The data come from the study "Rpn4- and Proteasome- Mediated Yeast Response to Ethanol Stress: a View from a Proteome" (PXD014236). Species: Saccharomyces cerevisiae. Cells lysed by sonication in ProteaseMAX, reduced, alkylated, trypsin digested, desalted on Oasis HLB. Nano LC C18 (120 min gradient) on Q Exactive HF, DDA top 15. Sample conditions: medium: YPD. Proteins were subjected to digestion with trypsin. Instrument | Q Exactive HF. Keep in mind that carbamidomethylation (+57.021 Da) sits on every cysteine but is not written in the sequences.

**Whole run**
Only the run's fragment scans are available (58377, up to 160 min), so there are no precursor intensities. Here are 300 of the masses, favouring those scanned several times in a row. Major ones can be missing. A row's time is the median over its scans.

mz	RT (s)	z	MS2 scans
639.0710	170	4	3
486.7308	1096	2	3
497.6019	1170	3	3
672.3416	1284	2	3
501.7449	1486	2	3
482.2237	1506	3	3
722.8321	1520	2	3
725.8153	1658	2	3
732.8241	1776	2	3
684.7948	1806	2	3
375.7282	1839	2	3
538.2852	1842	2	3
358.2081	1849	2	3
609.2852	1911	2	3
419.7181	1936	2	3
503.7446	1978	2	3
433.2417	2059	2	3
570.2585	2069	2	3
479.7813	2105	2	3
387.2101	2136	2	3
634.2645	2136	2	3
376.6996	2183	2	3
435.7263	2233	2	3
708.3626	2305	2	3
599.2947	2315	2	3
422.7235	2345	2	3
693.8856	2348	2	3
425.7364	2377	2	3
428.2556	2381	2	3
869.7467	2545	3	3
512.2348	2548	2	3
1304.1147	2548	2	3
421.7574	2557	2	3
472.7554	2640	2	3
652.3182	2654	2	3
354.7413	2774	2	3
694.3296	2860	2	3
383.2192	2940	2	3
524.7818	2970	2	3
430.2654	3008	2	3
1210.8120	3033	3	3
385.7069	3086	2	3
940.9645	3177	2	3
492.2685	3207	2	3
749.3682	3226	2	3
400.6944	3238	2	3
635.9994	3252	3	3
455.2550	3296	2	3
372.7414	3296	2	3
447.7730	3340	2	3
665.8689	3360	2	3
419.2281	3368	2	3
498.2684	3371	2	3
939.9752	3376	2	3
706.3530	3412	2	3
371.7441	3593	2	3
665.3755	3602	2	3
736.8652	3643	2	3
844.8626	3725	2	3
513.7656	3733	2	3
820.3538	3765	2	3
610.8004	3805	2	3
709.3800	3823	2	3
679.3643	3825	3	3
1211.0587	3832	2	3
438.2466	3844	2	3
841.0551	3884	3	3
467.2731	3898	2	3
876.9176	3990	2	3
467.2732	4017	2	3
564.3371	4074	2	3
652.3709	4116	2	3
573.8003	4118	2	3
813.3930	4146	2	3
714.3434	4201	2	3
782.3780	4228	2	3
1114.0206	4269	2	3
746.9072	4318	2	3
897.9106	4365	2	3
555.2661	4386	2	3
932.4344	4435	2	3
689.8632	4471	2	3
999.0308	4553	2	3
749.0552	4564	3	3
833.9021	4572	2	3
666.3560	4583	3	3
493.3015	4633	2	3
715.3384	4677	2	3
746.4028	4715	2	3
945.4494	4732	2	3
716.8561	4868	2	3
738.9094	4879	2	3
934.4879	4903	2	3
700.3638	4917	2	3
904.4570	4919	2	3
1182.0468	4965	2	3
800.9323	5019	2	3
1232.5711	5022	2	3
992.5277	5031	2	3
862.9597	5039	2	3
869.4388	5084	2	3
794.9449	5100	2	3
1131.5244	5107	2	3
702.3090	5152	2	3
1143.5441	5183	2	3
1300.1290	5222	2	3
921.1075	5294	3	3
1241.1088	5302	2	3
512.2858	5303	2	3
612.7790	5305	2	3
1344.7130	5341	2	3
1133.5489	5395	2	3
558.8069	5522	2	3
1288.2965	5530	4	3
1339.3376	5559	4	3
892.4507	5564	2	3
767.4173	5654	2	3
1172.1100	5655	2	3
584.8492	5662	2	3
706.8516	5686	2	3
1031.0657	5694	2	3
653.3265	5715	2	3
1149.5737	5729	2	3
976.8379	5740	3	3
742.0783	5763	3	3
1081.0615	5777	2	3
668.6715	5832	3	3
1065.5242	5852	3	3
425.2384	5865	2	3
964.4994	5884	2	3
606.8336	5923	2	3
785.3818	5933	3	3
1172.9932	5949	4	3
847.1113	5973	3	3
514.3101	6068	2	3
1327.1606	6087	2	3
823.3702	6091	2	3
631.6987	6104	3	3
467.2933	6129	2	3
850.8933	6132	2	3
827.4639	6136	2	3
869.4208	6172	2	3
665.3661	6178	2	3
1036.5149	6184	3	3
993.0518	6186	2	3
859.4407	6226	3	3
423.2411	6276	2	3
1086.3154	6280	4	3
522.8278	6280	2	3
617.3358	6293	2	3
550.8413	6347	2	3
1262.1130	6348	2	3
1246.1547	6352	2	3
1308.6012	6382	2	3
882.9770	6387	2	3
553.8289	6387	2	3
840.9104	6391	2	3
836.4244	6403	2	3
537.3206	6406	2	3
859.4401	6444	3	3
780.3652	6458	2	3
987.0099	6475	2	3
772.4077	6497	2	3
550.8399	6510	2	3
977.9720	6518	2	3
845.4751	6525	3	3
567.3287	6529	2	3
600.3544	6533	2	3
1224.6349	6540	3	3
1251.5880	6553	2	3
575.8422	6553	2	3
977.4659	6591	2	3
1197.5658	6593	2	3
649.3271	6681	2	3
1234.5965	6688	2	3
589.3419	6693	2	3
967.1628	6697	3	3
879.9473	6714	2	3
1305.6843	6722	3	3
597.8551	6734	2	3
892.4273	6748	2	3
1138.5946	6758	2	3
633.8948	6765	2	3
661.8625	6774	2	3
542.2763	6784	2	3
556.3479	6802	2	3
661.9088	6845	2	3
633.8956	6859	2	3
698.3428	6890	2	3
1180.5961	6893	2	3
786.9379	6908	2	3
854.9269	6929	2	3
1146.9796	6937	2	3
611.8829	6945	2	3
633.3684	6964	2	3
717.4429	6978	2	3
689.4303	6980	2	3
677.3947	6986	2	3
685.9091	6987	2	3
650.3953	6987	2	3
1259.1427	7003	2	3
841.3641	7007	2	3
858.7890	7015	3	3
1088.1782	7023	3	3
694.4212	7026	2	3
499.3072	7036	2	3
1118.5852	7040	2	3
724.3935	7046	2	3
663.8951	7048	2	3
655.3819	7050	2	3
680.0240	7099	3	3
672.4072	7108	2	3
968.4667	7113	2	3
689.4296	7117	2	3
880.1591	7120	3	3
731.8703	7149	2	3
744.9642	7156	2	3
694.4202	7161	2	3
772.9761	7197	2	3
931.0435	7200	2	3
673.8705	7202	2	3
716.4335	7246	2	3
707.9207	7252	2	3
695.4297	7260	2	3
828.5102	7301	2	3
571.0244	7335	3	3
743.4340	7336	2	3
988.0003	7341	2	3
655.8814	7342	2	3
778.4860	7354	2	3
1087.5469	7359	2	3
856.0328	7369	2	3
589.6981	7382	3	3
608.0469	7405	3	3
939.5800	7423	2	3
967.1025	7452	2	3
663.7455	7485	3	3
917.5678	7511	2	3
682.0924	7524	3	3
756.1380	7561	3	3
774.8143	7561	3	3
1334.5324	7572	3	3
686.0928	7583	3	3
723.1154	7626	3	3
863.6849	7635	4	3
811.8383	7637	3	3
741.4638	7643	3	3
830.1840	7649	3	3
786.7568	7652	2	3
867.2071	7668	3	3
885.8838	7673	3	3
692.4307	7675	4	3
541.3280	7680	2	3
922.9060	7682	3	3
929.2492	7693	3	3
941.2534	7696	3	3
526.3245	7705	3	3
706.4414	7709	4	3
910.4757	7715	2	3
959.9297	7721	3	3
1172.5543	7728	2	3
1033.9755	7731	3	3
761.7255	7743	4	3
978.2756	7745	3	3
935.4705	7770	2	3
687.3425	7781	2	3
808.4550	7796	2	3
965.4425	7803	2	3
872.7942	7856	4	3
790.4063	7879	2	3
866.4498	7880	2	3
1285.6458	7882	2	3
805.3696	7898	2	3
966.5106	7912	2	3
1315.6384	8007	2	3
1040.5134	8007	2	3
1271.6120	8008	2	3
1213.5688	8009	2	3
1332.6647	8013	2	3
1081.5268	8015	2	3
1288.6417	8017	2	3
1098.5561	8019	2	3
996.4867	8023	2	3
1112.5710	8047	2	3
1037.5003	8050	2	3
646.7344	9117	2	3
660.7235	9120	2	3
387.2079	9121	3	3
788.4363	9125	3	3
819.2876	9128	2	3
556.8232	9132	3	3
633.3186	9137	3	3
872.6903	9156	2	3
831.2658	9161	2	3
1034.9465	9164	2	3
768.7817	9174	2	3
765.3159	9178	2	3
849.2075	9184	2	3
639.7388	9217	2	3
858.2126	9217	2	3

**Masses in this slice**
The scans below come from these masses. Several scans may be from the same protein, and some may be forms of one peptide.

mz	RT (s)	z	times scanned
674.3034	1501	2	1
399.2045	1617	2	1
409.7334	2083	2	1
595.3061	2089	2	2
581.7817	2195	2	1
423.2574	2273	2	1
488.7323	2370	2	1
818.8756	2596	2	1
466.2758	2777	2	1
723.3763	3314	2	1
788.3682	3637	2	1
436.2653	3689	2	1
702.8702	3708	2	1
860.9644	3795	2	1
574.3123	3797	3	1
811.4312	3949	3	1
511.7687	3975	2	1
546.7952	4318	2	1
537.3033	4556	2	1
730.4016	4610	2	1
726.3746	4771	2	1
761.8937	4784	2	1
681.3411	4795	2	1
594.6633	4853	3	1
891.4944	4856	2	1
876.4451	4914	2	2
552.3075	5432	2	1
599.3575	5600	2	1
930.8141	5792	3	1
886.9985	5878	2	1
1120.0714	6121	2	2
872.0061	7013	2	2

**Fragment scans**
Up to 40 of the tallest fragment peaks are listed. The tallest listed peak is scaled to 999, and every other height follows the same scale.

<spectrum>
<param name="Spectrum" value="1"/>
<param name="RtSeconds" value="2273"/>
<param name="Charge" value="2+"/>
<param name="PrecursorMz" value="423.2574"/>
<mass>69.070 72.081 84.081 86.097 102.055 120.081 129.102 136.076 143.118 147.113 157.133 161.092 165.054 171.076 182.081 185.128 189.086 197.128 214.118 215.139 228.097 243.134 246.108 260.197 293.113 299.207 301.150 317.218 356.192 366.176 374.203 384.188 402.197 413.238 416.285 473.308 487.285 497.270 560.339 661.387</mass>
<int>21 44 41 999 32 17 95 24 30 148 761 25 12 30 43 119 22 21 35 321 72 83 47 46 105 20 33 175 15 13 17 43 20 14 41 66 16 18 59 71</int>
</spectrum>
Assignments: 72.081: immonium V, 84.081: immonium K-NH3, 86.097: immonium L/I, 129.102: y1-H2O, 147.113: y1, 157.133: a2, 161.092: internal TS-CO, 171.076: internal TS-H2O, 185.128: b2, 189.086: internal TS, 197.128: internal IT-H2O, 214.118: internal GVG, 215.139: internal IT, 228.097: internal TSG-H2O, 246.108: internal TSG, 260.197: y2, 299.207: y3-H2O, 301.150: internal SGVG, 317.218: y3, 416.285: y4, 473.308: y5, 560.339: y6, 661.387: y7
Candidate: AITSGVGLK [very strong, 99%]
Source protein: Importin subunit beta-4 (KAP123, P40069)

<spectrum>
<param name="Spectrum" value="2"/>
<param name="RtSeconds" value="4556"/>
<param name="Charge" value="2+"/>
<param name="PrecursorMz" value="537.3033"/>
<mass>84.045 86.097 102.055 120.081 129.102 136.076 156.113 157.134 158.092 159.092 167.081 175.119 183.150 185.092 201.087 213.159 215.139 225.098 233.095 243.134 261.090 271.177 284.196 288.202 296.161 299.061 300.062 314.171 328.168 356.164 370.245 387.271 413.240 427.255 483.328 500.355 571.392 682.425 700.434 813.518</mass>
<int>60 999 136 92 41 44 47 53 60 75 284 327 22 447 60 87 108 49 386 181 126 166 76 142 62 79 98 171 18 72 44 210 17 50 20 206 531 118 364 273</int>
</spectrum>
Assignments: 84.045: immonium E-H2O, 86.097: immonium L/I, 102.055: a1, 158.092: y1-NH3, 175.119: y1, 201.087: internal EA, 213.159: internal LV, 215.139: internal LE-CO, 233.095: a2, 243.134: internal LE, 261.090: b2, 271.177: y2-NH3, 284.196: internal ALV, 288.202: y2, 296.161: internal LEA-H2O, 314.171: internal LEA, 356.164: b3-H2O, 370.245: y3-NH3, 387.271: y3, 413.240: internal EALV, 427.255: internal LEAL, 483.328: y4-NH3, 500.355: y4, 571.392: y5, 682.425: y6-H2O, 700.434: y6, 813.518: y7
Candidate: EMLEALVIR [very strong, 99%]
Source protein: Importin subunit beta-4 (KAP123, P40069)

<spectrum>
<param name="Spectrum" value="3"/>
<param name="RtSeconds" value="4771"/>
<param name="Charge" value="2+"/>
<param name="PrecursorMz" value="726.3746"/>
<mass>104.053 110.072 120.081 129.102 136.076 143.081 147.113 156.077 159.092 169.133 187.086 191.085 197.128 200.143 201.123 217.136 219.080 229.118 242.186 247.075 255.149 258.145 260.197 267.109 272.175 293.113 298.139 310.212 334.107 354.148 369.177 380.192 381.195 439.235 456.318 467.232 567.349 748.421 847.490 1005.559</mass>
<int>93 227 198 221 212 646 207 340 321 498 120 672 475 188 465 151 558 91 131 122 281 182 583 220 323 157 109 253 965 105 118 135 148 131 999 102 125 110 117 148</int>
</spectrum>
Assignments: 104.053: immonium M, 129.102: y1-H2O, 136.076: immonium Y, 147.113: y1, 169.133: internal PV-CO, 191.085: a2, 197.128: internal PV, 201.123: internal IS, 219.080: b2, 229.118: internal DI, 242.186: y2-H2O, 247.075: internal MD, 258.145: internal SAV, 260.197: y2, 293.113: internal YE, 310.212: internal PVL, 334.107: b3, 456.318: y4, 567.349: y5-H2O, 748.421: y6, 847.490: y7, 1005.559: y9
Candidate: SMDISAVYEPVLK [very strong, 99%]
Source protein: Importin subunit beta-4 (KAP123, P40069)

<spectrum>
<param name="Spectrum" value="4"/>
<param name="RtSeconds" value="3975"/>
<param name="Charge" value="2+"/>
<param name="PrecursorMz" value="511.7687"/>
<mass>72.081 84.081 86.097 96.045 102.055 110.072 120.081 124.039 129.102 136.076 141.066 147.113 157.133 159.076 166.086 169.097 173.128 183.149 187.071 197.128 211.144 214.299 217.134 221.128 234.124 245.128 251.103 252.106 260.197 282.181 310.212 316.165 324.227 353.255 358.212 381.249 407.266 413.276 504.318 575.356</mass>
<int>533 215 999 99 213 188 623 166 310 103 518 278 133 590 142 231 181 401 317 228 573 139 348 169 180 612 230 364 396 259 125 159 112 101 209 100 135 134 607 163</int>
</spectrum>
Assignments: 84.081: immonium K-NH3, 86.097: immonium L/I, 102.055: immonium E, 120.081: immonium F, 129.102: y1-H2O, 147.113: y1, 159.076: a2, 187.071: b2, 260.197: y2, 316.165: internal FAP, 358.212: internal PFL, 407.266: y3, 504.318: y4, 575.356: y5
Candidate: GENFAPFLK [very strong, 99%]
Source protein: Importin subunit beta-4 (KAP123, P40069)

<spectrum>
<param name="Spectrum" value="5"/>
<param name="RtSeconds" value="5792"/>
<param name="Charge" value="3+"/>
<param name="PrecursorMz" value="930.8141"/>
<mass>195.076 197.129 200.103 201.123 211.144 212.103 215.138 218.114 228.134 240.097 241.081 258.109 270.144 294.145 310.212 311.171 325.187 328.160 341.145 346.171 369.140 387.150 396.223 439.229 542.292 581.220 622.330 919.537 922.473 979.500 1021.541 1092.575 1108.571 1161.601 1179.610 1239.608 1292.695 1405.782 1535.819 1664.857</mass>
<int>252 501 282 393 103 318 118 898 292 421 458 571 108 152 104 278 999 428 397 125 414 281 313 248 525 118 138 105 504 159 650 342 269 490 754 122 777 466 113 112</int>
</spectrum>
Assignments: 197.129: internal PV, 200.103: y2-H2O, 201.123: b2, 212.103: internal NP, 215.138: internal TI, 218.114: y2, 228.134: internal LN, 240.097: internal EQ-H2O, 258.109: internal EQ, 270.144: b3-H2O, 311.171: internal NPV, 325.187: internal INP, 328.160: y3-H2O, 346.171: y3, 369.140: internal EEQ-H2O, 387.150: internal EEQ, 396.223: internal PVQA, 439.229: internal NPVQ, 542.292: y5, 922.473: b9, 1021.541: b10, 1108.571: b11, 1161.601: b12-H2O, 1179.610: b12, 1292.695: b13, 1405.782: b14, 1664.857: y15-H2O
Candidate: SLSAQALNHVSALIEEQETINPVQAQ [strong, 90%]
Source protein: Importin subunit beta-4 (KAP123, P40069)

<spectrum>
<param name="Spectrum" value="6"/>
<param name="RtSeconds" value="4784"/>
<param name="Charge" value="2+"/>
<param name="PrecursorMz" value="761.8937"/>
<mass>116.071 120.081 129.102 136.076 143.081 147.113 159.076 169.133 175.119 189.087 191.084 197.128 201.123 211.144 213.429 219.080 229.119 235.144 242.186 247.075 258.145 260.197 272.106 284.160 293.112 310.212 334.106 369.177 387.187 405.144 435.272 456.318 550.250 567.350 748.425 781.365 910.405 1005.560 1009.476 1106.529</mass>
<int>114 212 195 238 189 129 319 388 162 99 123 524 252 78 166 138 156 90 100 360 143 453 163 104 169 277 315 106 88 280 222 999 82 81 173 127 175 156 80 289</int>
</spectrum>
Compared with scan 3, the neutral mass is about 71.04 Da heavier. Recurring here: that scan's y1, y2, y4, y6 and y9. Shifted by that mass: scan 3's b3 to 405.144 (b4 here).
Assignments: 129.102: y1-H2O, 136.076: immonium Y, 147.113: y1, 159.076: b2, 242.186: y2-H2O, 258.145: internal SAV, 260.197: y2, 272.106: b3-H2O, 310.212: internal PVL, 334.106: internal SMD, 387.187: internal DISA, 405.144: b4, 456.318: y4, 567.350: y5-H2O, 748.425: y6, 1005.560: y9
Candidate: ASMDISAVYEPVLK [very strong, 99%]
Source protein: Importin subunit beta-4 (KAP123, P40069)

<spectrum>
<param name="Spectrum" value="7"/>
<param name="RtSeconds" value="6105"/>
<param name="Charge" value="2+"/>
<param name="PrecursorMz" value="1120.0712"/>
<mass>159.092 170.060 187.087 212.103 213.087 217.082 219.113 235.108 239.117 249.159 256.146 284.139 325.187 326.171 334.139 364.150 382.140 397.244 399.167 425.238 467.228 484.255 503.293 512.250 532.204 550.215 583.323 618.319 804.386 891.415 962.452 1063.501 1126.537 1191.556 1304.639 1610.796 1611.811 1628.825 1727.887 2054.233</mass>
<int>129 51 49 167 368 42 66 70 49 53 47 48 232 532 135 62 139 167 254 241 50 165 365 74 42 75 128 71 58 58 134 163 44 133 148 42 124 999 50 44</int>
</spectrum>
Assignments: 159.092: immonium W, 212.103: internal PN, 213.087: internal PD, 256.146: a2, 284.139: b2, 325.187: internal PNL, 326.171: internal PDL, 399.167: b3, 425.238: internal PDLV, 484.255: a4, 503.293: y4, 512.250: b4, 618.319: y5, 804.386: y7, 891.415: y8, 962.452: y9, 1063.501: y10, 1191.556: y11, 1304.639: y12, 1610.796: y15-H2O, 1628.825: y15, 1727.887: y16
Candidate: WPDLVPNLIQTASGEDVQTR [very strong, 99%]
Source protein: Importin subunit beta-4 (KAP123, P40069)

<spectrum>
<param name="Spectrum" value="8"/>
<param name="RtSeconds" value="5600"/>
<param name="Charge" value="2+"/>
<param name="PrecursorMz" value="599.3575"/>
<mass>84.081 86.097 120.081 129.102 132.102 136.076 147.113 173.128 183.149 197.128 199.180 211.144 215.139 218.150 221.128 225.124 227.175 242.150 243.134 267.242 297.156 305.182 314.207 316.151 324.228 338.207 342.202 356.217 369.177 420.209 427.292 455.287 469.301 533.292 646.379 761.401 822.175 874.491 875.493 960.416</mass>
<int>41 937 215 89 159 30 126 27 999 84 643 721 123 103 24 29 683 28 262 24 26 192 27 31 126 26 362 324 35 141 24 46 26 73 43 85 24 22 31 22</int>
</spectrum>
Assignments: 84.081: immonium K-NH3, 86.097: immonium L/I, 129.102: y1-H2O, 147.113: y1, 183.149: a2, 199.180: internal LI-CO, 211.144: b2, 218.150: y2, 227.175: internal LI, 305.182: y3, 316.151: internal IDS, 324.228: b3, 342.202: internal IID, 420.209: y4, 455.287: internal LIID, 533.292: y5, 646.379: y6, 761.401: y7, 874.491: y8
Candidate: PLIIDIIDSAK [very strong, 99%]
Source protein: Importin subunit beta-4 (KAP123, P40069)

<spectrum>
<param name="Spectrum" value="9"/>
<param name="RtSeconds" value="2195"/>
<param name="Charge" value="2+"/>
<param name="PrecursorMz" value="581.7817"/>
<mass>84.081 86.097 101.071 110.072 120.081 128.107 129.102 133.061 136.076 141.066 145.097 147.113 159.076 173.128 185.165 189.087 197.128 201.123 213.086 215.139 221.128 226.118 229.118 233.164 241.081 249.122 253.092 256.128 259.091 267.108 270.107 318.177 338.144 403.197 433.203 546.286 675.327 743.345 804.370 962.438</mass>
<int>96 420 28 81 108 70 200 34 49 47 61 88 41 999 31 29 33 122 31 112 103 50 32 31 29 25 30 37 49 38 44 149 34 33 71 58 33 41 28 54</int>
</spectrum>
Assignments: 84.081: immonium K-NH3, 86.097: immonium L/I, 129.102: y1-H2O, 141.066: internal GT-H2O, 147.113: y1, 159.076: internal GT, 173.128: a2, 201.123: b2, 229.118: internal LD, 241.081: internal EE-H2O, 259.091: internal EE, 318.177: y3, 433.203: y4, 546.286: y5, 675.327: y6, 804.370: y7, 962.438: y9
Candidate: SIGTEELDGNK [very strong, 99%]
Source protein: Importin subunit beta-4 (KAP123, P40069)

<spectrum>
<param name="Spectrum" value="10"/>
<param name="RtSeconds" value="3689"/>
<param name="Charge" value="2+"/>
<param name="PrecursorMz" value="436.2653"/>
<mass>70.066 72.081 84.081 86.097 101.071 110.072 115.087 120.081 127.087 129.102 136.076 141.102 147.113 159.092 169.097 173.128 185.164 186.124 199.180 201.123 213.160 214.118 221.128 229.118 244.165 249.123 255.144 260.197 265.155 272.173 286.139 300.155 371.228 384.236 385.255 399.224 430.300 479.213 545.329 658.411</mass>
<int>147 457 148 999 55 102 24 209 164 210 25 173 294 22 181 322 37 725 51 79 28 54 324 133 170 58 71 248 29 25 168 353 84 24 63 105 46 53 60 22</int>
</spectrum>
Assignments: 72.081: immonium V, 84.081: immonium K-NH3, 86.097: immonium L/I, 129.102: y1-H2O, 147.113: y1, 185.164: internal VL-CO, 186.124: a2, 201.123: internal LD-CO, 213.160: internal VL, 214.118: b2, 229.118: internal LD, 260.197: y2, 286.139: internal DAV, 300.155: internal LDA, 399.224: internal VLDA, 430.300: y4, 545.329: y5, 658.411: y6
Candidate: NVLDAVIK [moderate, 80%] / another sequence or form [very weak, 20%]
Source protein: Importin subunit beta-4 (KAP123, P40069), if the peptide is right

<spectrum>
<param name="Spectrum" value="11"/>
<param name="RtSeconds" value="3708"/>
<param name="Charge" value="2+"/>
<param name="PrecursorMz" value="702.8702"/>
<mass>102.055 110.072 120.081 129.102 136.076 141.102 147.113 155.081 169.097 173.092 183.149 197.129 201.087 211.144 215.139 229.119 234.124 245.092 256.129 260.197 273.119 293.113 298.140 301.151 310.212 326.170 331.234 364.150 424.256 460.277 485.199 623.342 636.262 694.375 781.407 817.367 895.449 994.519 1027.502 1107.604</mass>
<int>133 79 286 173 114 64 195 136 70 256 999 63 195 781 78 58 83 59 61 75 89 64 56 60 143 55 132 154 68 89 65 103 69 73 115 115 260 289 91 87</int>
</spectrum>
Assignments: 102.055: immonium E, 129.102: y1-H2O, 136.076: immonium Y, 147.113: y1, 173.092: a2, 201.087: b2, 260.197: y2, 273.119: internal NSA, 298.140: b3, 301.151: internal VNS, 310.212: internal PLV, 331.234: y3, 364.150: internal AYE, 424.256: internal PLVN, 460.277: y4, 623.342: y5, 694.375: y6, 781.407: y7, 895.449: y8, 994.519: y9, 1107.604: y10
Candidate: AEPLVNSAYEAIK [very strong, 99%]
Source protein: Importin subunit beta-4 (KAP123, P40069)

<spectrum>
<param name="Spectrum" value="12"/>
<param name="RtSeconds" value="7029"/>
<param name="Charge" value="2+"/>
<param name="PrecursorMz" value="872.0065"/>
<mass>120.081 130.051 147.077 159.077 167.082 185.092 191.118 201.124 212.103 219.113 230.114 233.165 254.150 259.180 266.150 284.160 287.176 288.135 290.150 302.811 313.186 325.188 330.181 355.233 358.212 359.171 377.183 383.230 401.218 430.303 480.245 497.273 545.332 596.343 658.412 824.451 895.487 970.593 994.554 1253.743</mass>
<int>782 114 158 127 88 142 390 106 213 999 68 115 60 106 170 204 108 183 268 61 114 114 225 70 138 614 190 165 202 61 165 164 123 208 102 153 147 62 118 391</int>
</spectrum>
Assignments: 120.081: immonium F, 159.077: internal AS, 167.082: internal PS-H2O, 185.092: internal PS, 191.118: a2, 201.124: internal SI, 212.103: internal AAS-H2O, 219.113: b2, 230.114: internal AAS, 266.150: internal PSV-H2O, 284.160: internal PSV, 290.150: b3, 313.186: internal VVN, 359.171: b4-H2O, 377.183: b4, 383.230: internal PSVV, 430.303: y4, 497.273: internal PSVVN, 545.332: y5, 596.343: internal PSVVNV, 658.412: y6, 970.593: y9, 1253.743: y12
Candidate: FAASIPSVVNVLDAVIK [very strong, 99%]
Source protein: Importin subunit beta-4 (KAP123, P40069)

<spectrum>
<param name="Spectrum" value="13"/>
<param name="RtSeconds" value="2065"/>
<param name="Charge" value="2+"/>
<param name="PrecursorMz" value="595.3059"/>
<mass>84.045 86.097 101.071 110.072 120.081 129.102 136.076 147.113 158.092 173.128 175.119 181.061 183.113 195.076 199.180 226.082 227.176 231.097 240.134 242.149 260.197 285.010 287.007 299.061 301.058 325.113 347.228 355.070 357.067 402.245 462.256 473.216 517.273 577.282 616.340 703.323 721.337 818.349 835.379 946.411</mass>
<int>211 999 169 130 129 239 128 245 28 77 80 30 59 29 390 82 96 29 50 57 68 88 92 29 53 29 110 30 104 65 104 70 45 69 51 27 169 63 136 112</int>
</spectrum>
Assignments: 84.045: immonium Q-NH3, 86.097: immonium L/I, 101.071: immonium Q, 129.102: y1-H2O, 147.113: y1, 199.180: a2, 227.176: b2, 242.149: internal LQ, 260.197: y2, 347.228: y3, 462.256: y4, 473.216: y9-H2O 2+, 577.282: y5, 703.323: y7-H2O, 721.337: y7, 818.349: y8-NH3, 835.379: y8, 946.411: y9-NH3
Candidate: ILQNGSDDSLK [very strong, 99%]
Source protein: Importin subunit beta-4 (KAP123, P40069)

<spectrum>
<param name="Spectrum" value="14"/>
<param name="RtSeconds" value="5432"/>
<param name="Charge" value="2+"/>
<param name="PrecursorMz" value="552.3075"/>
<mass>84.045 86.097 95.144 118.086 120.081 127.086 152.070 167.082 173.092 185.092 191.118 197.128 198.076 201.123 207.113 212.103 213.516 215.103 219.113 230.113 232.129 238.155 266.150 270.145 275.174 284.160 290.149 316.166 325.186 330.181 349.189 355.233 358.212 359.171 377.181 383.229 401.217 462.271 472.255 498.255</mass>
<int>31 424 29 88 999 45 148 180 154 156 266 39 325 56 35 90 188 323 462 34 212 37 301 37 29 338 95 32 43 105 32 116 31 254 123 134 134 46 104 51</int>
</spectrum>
Compared with scan 12, this peptide measures about 639.40 Da lighter. Recurring here: that scan's b2, b3 and b4.
Assignments: 86.097: immonium L/I, 118.086: y1, 120.081: immonium F, 167.082: internal PS-H2O, 185.092: internal PS, 191.118: a2, 201.123: internal SI, 212.103: internal AAS-H2O, 215.103: y2-NH3, 219.113: b2, 230.113: internal AAS, 232.129: y2, 266.150: internal PSV-H2O, 284.160: internal PSV, 290.149: b3, 349.189: a4, 359.171: b4-H2O, 377.181: b4, 383.229: internal PSVV, 472.255: b5-H2O
Candidate: FAASIPSVVNV [very strong, 99%]
Source protein: Importin subunit beta-4 (KAP123, P40069)

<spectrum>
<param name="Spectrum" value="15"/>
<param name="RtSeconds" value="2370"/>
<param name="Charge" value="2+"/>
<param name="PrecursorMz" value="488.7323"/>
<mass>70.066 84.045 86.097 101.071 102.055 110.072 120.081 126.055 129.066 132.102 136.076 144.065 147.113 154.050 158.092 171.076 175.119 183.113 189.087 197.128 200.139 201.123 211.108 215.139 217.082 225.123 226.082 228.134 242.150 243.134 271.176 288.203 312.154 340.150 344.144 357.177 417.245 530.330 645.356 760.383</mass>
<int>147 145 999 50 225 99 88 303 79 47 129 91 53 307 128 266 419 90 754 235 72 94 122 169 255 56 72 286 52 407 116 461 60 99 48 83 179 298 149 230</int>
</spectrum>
Assignments: 84.045: immonium E-H2O, 86.097: immonium L/I, 102.055: immonium E, 158.092: y1-NH3, 175.119: y1, 189.087: a2, 215.139: internal IE-CO, 217.082: b2, 225.123: internal IE-H2O, 243.134: internal IE, 271.176: y2-NH3, 288.203: y2, 344.144: internal DDI, 417.245: y3, 530.330: y4, 645.356: y5, 760.383: y6
Candidate: SEDDIELR [very strong, 99%]
Source protein: Importin subunit beta-4 (KAP123, P40069)

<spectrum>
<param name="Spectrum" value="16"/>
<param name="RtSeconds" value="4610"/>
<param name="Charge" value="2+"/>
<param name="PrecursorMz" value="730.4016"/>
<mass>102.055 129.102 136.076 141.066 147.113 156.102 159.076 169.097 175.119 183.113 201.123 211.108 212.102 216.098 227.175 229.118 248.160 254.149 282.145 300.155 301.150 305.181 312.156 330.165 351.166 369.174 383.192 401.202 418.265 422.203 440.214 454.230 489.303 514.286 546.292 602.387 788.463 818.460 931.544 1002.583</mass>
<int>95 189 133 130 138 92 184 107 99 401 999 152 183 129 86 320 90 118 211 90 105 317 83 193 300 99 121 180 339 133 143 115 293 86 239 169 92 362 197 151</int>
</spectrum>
Assignments: 102.055: a1, 129.102: y1-H2O, 141.066: internal AS-H2O, 147.113: y1, 159.076: internal AS, 201.123: a2, 211.108: b2-H2O, 229.118: b2, 248.160: y2, 282.145: b3-H2O, 300.155: b3, 301.150: internal ASAA, 305.181: y3, 312.156: internal LSE-H2O, 330.165: internal LSE, 369.174: b4-H2O, 401.202: internal ALSE, 418.265: y4, 440.214: b5-H2O, 489.303: y5, 602.387: y6, 818.460: y8, 931.544: y9, 1002.583: y10
Candidate: EVASAALSELALGTK [very strong, 99%]
Source protein: Importin subunit beta-4 (KAP123, P40069)

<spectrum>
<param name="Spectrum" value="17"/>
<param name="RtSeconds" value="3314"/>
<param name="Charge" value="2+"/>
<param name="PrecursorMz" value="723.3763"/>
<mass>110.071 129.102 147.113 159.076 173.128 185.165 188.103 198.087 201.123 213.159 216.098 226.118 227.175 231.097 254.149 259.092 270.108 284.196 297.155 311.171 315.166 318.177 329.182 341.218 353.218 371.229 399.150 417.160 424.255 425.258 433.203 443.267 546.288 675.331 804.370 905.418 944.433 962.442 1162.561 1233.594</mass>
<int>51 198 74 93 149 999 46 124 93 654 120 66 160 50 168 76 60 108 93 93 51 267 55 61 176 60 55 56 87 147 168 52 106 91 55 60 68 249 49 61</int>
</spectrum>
Relative to scan 9, the neutral mass is about 283.19 Da heavier. Recurring here: scan 9's y1, y3, y4, y5, y6, y7 and y9.
Assignments: 129.102: y1-H2O, 147.113: y1, 159.076: internal AS, 173.128: internal SI-CO, 185.165: a2, 201.123: internal SI, 213.159: b2, 231.097: internal TE, 259.092: internal EE, 284.196: b3, 318.177: y3, 329.182: internal ASIG, 353.218: b4-H2O, 371.229: b4, 417.160: internal GTEE, 433.203: y4, 546.288: y5, 675.331: y6, 804.370: y7, 905.418: y8, 944.433: y9-H2O, 962.442: y9, 1162.561: y11, 1233.594: y12
Candidate: VIASIGTEELDGNK [very strong, 99%]
Source protein: Importin subunit beta-4 (KAP123, P40069)

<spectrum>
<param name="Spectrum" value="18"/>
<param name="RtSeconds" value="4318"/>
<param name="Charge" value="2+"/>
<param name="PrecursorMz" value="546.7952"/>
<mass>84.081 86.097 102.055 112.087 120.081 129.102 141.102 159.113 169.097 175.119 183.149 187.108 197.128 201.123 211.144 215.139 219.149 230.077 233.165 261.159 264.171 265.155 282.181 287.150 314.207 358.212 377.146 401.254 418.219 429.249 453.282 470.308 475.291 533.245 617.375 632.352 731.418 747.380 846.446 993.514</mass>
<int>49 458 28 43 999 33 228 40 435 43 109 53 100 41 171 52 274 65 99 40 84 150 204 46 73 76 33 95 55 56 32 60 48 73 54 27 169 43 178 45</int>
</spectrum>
Assignments: 112.087: immonium R-NH3, 120.081: immonium F, 219.149: a2, 314.207: y3, 377.146: internal FDN, 418.219: internal NFR, 453.282: y4-NH3, 470.308: y4, 533.245: internal DNFR, 617.375: y5, 731.418: y6, 846.446: y7, 993.514: y8
Candidate: VFDNFRPVV [very strong, 99%]
Source protein: Importin subunit beta-4 (KAP123, P40069)

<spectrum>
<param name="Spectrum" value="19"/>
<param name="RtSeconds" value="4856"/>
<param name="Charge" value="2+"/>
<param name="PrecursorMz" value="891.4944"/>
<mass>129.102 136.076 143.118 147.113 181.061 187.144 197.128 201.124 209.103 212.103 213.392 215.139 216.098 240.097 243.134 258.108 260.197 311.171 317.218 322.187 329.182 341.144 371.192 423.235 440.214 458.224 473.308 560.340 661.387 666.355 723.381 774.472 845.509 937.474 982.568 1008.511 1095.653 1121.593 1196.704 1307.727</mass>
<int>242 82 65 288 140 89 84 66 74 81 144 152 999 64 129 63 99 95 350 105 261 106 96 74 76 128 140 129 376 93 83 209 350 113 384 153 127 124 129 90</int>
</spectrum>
Against scan 1, this peptide measures about 936.47 Da heavier. Shared peaks include scan 1's y1, y2, y3, y5, y6 and y7. Shifted by that mass: scan 1's b2 to 1121.593 (b10 here).
Assignments: 129.102: y1-H2O, 147.113: y1, 187.144: internal TL-CO, 197.128: internal TL-H2O, 209.103: internal HA, 215.139: internal TL, 216.098: b2, 240.097: internal EQ-H2O, 243.134: internal LE, 258.108: internal EQ, 260.197: y2, 311.171: b3-H2O, 317.218: y3, 322.187: internal LHA, 329.182: b3, 371.192: internal QLE, 423.235: internal TLHA, 440.214: b4-H2O, 458.224: b4, 473.308: y5, 560.340: y6, 661.387: y7, 774.472: y8, 845.509: y9, 937.474: b8, 982.568: y10, 1008.511: b9, 1095.653: y11, 1121.593: b10, 1196.704: y12, 1307.727: y13-NH3
Candidate: SQLEQTLHAITSGVGLK [very strong, 99%]
Source protein: Importin subunit beta-4 (KAP123, P40069)

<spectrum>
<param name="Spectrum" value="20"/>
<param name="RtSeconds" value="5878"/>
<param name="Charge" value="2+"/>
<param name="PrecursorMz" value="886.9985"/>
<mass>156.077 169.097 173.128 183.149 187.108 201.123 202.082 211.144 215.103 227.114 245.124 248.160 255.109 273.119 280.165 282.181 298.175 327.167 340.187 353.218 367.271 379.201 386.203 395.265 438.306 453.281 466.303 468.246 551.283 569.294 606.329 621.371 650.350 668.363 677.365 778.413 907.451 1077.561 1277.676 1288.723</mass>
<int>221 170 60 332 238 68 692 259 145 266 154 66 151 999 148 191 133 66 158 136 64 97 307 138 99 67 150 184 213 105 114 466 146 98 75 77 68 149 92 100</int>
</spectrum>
Assignments: 156.077: y1, 169.097: internal PA, 173.128: internal TV-CO, 183.149: internal PL-CO, 201.123: internal TV, 202.082: b2, 211.144: internal PL, 227.114: y2, 245.124: a3, 255.109: b3-H2O, 273.119: b3, 280.165: internal TVP-H2O, 282.181: internal PAL, 298.175: internal TVP, 340.187: internal PLE, 386.203: b4, 395.265: internal PALL, 453.281: y4, 466.303: internal PALLA, 468.246: b5-NH3, 569.294: internal PLEQT, 621.371: y6, 668.363: internal PLEQTV, 1288.723: y12
Candidate: NSALVPLEQTVPALLAH [very strong, 99%]
Source protein: Importin subunit beta-4 (KAP123, P40069)

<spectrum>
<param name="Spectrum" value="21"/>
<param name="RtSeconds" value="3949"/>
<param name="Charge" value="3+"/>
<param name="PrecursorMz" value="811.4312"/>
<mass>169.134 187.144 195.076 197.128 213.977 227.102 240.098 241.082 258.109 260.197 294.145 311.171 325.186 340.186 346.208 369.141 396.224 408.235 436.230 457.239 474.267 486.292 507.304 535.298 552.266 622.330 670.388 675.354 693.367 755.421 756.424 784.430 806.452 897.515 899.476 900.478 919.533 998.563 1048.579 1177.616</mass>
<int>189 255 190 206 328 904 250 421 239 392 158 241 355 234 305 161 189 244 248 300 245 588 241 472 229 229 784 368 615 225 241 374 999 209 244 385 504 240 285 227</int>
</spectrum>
Assignments: 169.134: internal PV-CO, 197.128: internal PV, 240.098: internal EQ-H2O, 258.109: internal EQ, 311.171: internal NPV, 325.186: internal INP, 346.208: y3, 396.224: internal PVQA, 408.235: a4, 436.230: b4, 457.239: y4-NH3, 474.267: y4, 507.304: a5, 535.298: b5, 622.330: b6, 670.388: y6, 675.354: b7-H2O, 693.367: b7, 784.430: y7, 806.452: b8, 897.515: y8, 919.533: b9, 998.563: y9, 1048.579: b10, 1177.616: b11
Candidate: ALNHVSALIEEQETINPVQAQK [very strong, 99%]
Source protein: Importin subunit beta-4 (KAP123, P40069)

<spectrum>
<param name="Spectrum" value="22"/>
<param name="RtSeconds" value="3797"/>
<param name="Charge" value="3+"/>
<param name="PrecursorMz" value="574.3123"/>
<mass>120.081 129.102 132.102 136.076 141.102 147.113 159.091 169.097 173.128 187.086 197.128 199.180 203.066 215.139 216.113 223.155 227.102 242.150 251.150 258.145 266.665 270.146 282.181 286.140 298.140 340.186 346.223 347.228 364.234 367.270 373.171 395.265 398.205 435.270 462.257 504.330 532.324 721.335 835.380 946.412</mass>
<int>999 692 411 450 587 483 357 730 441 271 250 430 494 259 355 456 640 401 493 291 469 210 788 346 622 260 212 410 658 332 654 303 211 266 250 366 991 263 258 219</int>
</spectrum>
Compared with scan 13, this peptide measures about 531.32 Da heavier. Recurring here: scan 13's y1, y3, y4, y7 and y8.
Assignments: 129.102: y1-H2O, 141.102: a2, 147.113: y1, 169.097: b2, 266.665: b5 2+, 282.181: b3, 347.228: y3, 364.234: internal LIH, 367.270: a4, 395.265: b4, 435.270: internal ALIH, 462.257: y4, 504.330: a5, 532.324: b5, 721.335: y7, 835.380: y8, 946.412: y9-NH3
Candidate: PALIHILQNGSDDSLK [very strong, 99%]
Source protein: Importin subunit beta-4 (KAP123, P40069)

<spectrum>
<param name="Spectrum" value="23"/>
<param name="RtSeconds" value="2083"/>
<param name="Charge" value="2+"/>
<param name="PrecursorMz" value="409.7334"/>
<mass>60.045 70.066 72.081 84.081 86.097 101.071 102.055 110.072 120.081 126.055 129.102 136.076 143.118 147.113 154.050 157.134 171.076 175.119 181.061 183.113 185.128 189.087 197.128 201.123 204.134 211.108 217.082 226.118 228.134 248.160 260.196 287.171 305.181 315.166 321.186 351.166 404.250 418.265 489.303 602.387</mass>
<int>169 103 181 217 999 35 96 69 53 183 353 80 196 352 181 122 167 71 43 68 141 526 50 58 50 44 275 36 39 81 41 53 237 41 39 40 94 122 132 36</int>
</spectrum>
Relative to scan 16, the neutral mass is about 641.34 Da lighter. The peaks in common include that scan's y1, y2, y3, y4, y5 and y6.
Assignments: 60.045: a1, 84.081: immonium K-NH3, 86.097: immonium L/I, 102.055: immonium E, 129.102: y1-H2O, 147.113: y1, 157.134: internal LA-CO, 185.128: internal LA, 189.087: a2, 201.123: y4-NH3 2+, 217.082: b2, 248.160: y2, 287.171: y3-H2O, 305.181: y3, 418.265: y4, 489.303: y5, 602.387: y6
Candidate: SELALGTK [very strong, 99%]
Source protein: Importin subunit beta-4 (KAP123, P40069)

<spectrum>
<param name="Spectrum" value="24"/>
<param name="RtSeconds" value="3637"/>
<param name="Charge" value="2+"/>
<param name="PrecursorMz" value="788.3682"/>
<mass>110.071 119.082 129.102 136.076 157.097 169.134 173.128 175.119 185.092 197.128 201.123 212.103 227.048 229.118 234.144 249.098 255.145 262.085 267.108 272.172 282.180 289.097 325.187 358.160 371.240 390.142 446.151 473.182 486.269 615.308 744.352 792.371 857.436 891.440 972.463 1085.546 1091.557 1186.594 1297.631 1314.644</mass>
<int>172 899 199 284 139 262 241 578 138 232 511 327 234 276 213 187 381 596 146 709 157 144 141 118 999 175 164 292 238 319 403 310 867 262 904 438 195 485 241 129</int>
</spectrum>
Assignments: 169.134: internal VP-CO, 175.119: y1, 197.128: internal VP, 201.123: internal ID-CO, 229.118: internal ID, 255.145: y2-NH3, 262.085: b2, 272.172: y2, 289.097: internal CQ, 358.160: internal DIE, 371.240: y3, 390.142: b3, 473.182: b4-H2O, 486.269: y4, 615.308: y5, 744.352: y6, 857.436: y7, 972.463: y8, 1085.546: y9, 1186.594: y10, 1297.631: y11-NH3, 1314.644: y11
Candidate: TCQTIDIEEDVPR [very strong, 99%]
Source protein: Importin subunit beta-4 (KAP123, P40069)

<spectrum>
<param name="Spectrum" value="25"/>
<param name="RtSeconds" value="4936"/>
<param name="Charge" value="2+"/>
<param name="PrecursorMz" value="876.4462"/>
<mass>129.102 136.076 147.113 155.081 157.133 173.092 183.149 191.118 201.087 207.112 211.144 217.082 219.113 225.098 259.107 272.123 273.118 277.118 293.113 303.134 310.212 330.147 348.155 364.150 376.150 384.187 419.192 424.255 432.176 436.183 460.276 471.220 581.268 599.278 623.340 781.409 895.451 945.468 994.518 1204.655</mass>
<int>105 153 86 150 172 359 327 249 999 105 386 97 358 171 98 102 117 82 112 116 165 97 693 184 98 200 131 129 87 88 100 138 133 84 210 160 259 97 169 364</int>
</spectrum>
Relative to scan 11, the neutral mass is about 347.15 Da heavier. The peaks in common include that scan's b2, y1, y4, y5, y7, y8 and y9.
Assignments: 129.102: y1-H2O, 136.076: immonium Y, 147.113: y1, 173.092: a2, 183.149: internal PL-CO, 191.118: internal FA-CO, 201.087: b2, 211.144: internal PL, 219.113: internal FA, 259.107: internal EF-H2O, 273.118: internal NSA, 277.118: internal EF, 293.113: internal YE, 310.212: internal PLV, 330.147: b3-H2O, 348.155: b3, 364.150: internal AYE, 419.192: b4, 424.255: internal PLVN, 436.183: internal NSAY, 460.276: y4, 623.340: y5, 781.409: y7, 895.451: y8, 994.518: y9, 1204.655: y11
Candidate: AEFAEPLVNSAYEAIK [very strong, 99%]
Source protein: Importin subunit beta-4 (KAP123, P40069)

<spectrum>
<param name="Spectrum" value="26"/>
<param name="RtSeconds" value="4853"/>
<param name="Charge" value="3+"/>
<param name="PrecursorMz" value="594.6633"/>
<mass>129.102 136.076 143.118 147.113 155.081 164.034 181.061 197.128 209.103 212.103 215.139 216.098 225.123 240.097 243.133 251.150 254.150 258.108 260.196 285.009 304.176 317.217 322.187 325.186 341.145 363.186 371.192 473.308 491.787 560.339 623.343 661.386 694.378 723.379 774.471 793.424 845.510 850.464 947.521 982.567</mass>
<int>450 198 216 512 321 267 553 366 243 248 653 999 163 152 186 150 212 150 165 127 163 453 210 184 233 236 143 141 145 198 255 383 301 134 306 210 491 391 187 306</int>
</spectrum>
Same neutral mass as scan 19, at another charge and at about the same time. Shared peaks include scan 19's y2, y3, y5, y6, y7, y8, y9 and y10.
Assignments: 129.102: y1-H2O, 147.113: y1, 216.098: b2, 260.196: y2, 317.217: y3, 322.187: internal LHA, 371.192: internal QLE, 473.308: y5, 491.787: y10 2+, 560.339: y6, 661.386: y7, 774.471: y8, 845.510: y9, 982.567: y10
Candidate: SQLEQTLHAITSGVGLK [very strong, 99%]
Source protein: Importin subunit beta-4 (KAP123, P40069)

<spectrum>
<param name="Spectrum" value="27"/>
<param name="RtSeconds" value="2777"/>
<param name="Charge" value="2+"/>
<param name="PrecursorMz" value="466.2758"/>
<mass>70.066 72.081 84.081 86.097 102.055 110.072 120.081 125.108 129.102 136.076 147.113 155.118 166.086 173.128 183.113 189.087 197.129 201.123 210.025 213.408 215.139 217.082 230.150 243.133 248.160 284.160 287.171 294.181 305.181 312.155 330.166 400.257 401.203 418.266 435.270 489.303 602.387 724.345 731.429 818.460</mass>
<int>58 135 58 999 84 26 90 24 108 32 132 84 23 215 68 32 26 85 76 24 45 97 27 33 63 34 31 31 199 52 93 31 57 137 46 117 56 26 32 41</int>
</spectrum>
Against scan 23, the neutral mass is about 113.08 Da heavier. Shared peaks include scan 23's y1, y2, y3, y4, y5 and y6. Shifted by that mass: that scan's b2 to 330.166 (b3 here).
Assignments: 84.081: immonium K-NH3, 86.097: immonium L/I, 102.055: immonium E, 129.102: y1-H2O, 147.113: y1, 173.128: a2, 183.113: b2-H2O, 189.087: internal SE-CO, 201.123: b2, 215.139: internal EL-CO, 217.082: internal SE, 230.150: y2-H2O, 243.133: internal EL, 248.160: y2, 287.171: y3-H2O, 305.181: y3, 312.155: b3-H2O, 330.166: b3, 400.257: y4-H2O, 401.203: internal SELA, 418.266: y4, 489.303: y5, 602.387: y6, 731.429: y7, 818.460: y8
Candidate: LSELALGTK [very strong, 99%]
Source protein: Importin subunit beta-4 (KAP123, P40069)

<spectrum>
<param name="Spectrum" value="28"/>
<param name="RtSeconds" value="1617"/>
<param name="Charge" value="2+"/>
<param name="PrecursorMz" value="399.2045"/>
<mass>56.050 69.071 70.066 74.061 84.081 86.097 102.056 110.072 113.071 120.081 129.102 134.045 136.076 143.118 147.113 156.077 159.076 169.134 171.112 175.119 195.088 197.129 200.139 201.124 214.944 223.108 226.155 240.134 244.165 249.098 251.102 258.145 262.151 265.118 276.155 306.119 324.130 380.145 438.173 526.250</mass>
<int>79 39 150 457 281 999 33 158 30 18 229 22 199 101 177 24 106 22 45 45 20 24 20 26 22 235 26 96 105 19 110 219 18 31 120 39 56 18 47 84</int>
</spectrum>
Assignments: 74.061: a1, 84.081: immonium K-NH3, 86.097: immonium L/I, 102.056: immonium E, 129.102: y1-H2O, 136.076: immonium Y, 143.118: internal GI-CO, 147.113: y1, 159.076: b2, 171.112: internal GI, 201.124: internal IS, 223.108: internal SY-CO, 244.165: a3, 251.102: internal SY, 258.145: y2-H2O, 276.155: y2, 380.145: internal SYE, 526.250: y4
Candidate: TGISYEK [strong, 95%]
Source protein: Importin subunit beta-4 (KAP123, P40069)

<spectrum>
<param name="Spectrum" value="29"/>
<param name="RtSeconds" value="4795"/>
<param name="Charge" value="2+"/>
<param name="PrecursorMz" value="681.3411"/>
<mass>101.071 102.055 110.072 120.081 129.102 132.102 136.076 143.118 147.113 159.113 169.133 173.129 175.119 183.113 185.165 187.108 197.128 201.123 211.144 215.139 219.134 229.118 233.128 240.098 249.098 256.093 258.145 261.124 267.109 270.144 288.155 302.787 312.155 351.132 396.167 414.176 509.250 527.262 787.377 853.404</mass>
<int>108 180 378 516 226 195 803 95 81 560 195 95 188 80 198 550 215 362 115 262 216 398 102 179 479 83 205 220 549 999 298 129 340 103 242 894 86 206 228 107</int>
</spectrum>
Assignments: 101.071: immonium Q, 102.055: a1, 110.072: immonium H, 120.081: immonium F, 132.102: y1, 136.076: immonium Y, 201.123: y2-H2O, 211.144: internal LP, 219.134: y2, 229.118: internal VE, 233.128: internal PY-CO, 249.098: b2-H2O, 261.124: internal PY, 267.109: b2, 396.167: b3-H2O, 414.176: b3, 509.250: b4-H2O, 527.262: b4, 787.377: b6
Candidate: EHFLPYVEQSL [very strong, 99%]
Source protein: Importin subunit beta-4 (KAP123, P40069)

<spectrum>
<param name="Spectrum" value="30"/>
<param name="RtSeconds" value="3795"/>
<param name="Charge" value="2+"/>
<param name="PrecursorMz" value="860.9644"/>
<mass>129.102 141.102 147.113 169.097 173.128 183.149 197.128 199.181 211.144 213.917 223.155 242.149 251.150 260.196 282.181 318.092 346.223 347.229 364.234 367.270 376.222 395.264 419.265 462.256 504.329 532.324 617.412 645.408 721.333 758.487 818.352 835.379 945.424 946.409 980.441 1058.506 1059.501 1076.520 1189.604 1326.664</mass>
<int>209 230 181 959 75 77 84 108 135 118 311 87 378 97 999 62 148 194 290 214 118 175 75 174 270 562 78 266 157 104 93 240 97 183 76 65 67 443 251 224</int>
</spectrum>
The same neutral mass as scan 22, at another charge and at about the same time. Recurring here: scan 22's b3, b4, b5, y1, y3, y4, y7 and y8.
Assignments: 129.102: y1-H2O, 141.102: a2, 147.113: y1, 169.097: b2, 223.155: internal IH-CO, 242.149: internal LQ, 251.150: internal IH, 260.196: y2, 282.181: b3, 318.092: internal SDD, 347.229: y3, 364.234: internal LIH, 367.270: a4, 395.264: b4, 462.256: y4, 504.329: a5, 532.324: b5, 617.412: a6, 645.408: b6, 721.333: y7, 758.487: b7, 818.352: y8-NH3, 835.379: y8, 945.424: y9-H2O, 946.409: y9-NH3, 1058.506: y10-H2O, 1059.501: y10-NH3, 1076.520: y10, 1189.604: y11, 1326.664: y12
Candidate: PALIHILQNGSDDSLK [very strong, 99%]
Source protein: Importin subunit beta-4 (KAP123, P40069)

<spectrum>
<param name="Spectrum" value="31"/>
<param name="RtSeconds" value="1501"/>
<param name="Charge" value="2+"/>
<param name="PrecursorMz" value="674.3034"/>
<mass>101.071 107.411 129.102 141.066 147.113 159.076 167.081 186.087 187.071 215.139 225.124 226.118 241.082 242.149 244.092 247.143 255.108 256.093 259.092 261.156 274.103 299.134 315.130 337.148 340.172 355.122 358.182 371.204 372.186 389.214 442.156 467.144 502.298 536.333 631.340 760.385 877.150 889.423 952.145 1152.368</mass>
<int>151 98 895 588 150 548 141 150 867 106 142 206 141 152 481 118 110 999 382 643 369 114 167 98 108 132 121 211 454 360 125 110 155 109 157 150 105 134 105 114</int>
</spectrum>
Assignments: 101.071: immonium Q, 129.102: y1-H2O, 147.113: y1, 159.076: a2, 186.087: internal AN, 187.071: b2, 241.082: internal EE-H2O, 242.149: internal LQ, 244.092: internal NE, 256.093: b3-H2O, 259.092: internal EE, 261.156: y2, 274.103: b3, 315.130: internal ANE, 371.204: y3-H2O, 372.186: y3-NH3, 389.214: y3, 442.156: b5-NH3, 502.298: y4, 631.340: y5, 760.385: y6, 889.423: y7
Candidate: ADSANEEELQNK [very strong, 99%]
Source protein: Importin subunit beta-4 (KAP123, P40069)

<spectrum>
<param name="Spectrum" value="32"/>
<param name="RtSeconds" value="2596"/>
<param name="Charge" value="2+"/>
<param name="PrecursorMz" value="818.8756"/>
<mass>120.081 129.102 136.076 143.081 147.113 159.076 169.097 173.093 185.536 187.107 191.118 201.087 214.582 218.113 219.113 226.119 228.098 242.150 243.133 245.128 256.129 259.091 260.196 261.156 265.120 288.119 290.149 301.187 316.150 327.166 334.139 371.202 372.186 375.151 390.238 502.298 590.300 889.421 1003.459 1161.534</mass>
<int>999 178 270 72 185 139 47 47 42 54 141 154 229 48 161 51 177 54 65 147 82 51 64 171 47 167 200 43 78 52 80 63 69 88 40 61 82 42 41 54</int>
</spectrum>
Relative to scan 31, this peptide measures about 289.14 Da heavier. Shared peaks include that scan's y1, y2, y4 and y7.
Assignments: 120.081: immonium F, 129.102: y1-H2O, 143.081: b2, 147.113: y1, 261.156: y2, 290.149: b3, 334.139: internal FAD, 371.202: y3-H2O, 372.186: y3-NH3, 502.298: y4, 889.421: y7, 1003.459: y8, 1161.534: y10
Candidate: AAFADSANEEELQNK [very strong, 99%]
Source protein: Importin subunit beta-4 (KAP123, P40069)

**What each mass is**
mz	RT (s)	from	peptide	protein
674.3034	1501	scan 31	ADSANEEELQNK	KAP123
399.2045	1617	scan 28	TGISYEK	KAP123
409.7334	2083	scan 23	SELALGTK	KAP123
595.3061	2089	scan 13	ILQNGSDDSLK	KAP123
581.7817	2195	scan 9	SIGTEELDGNK	KAP123
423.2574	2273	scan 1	AITSGVGLK	KAP123
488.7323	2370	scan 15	SEDDIELR	KAP123
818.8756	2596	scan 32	AAFADSANEEELQNK	KAP123
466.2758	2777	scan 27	LSELALGTK	KAP123
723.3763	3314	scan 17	VIASIGTEELDGNK	KAP123
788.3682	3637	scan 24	TCQTIDIEEDVPR	KAP123
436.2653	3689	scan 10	NVLDAVIK (uncertain)	KAP123, if the peptide is right
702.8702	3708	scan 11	AEPLVNSAYEAIK	KAP123
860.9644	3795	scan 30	PALIHILQNGSDDSLK	KAP123
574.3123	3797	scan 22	PALIHILQNGSDDSLK	KAP123
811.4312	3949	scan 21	ALNHVSALIEEQETINPVQAQK	KAP123
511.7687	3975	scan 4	GENFAPFLK	KAP123
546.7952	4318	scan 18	VFDNFRPVV	KAP123
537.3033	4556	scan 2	EMLEALVIR	KAP123
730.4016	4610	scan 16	EVASAALSELALGTK	KAP123
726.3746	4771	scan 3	SMDISAVYEPVLK	KAP123
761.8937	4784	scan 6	ASMDISAVYEPVLK	KAP123
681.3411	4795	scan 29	EHFLPYVEQSL	KAP123
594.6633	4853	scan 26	SQLEQTLHAITSGVGLK	KAP123
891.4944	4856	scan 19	SQLEQTLHAITSGVGLK	KAP123
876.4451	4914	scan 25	AEFAEPLVNSAYEAIK	KAP123
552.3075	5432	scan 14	FAASIPSVVNV	KAP123
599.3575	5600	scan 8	PLIIDIIDSAK	KAP123
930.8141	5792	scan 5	SLSAQALNHVSALIEEQETINPVQAQ	KAP123
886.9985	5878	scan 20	NSALVPLEQTVPALLAH	KAP123
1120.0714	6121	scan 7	WPDLVPNLIQTASGEDVQTR	KAP123
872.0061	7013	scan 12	FAASIPSVVNVLDAVIK	KAP123

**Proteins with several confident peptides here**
- Scans 1, 2, 3, 4, 5, 6, 7, 8, 9, 11, 12, 13, 14, 15, 16, 17, 18, 19, 20, 21, 22, 23, 24, 25, 26, 27, 28, 29, 30, 31 and 32: 29 peptides of Importin subunit beta-4 (KAP123, P40069). These scans cover residues 7-23, 41-56, 105-138, 181-224, 441-451, 542-549, 569-584, 606-614, 641-655, 660-692, 813-825, 860-868, 903-911, 935-948 and 992-1008 of its 1113 residues. Scan 10 may belong here too.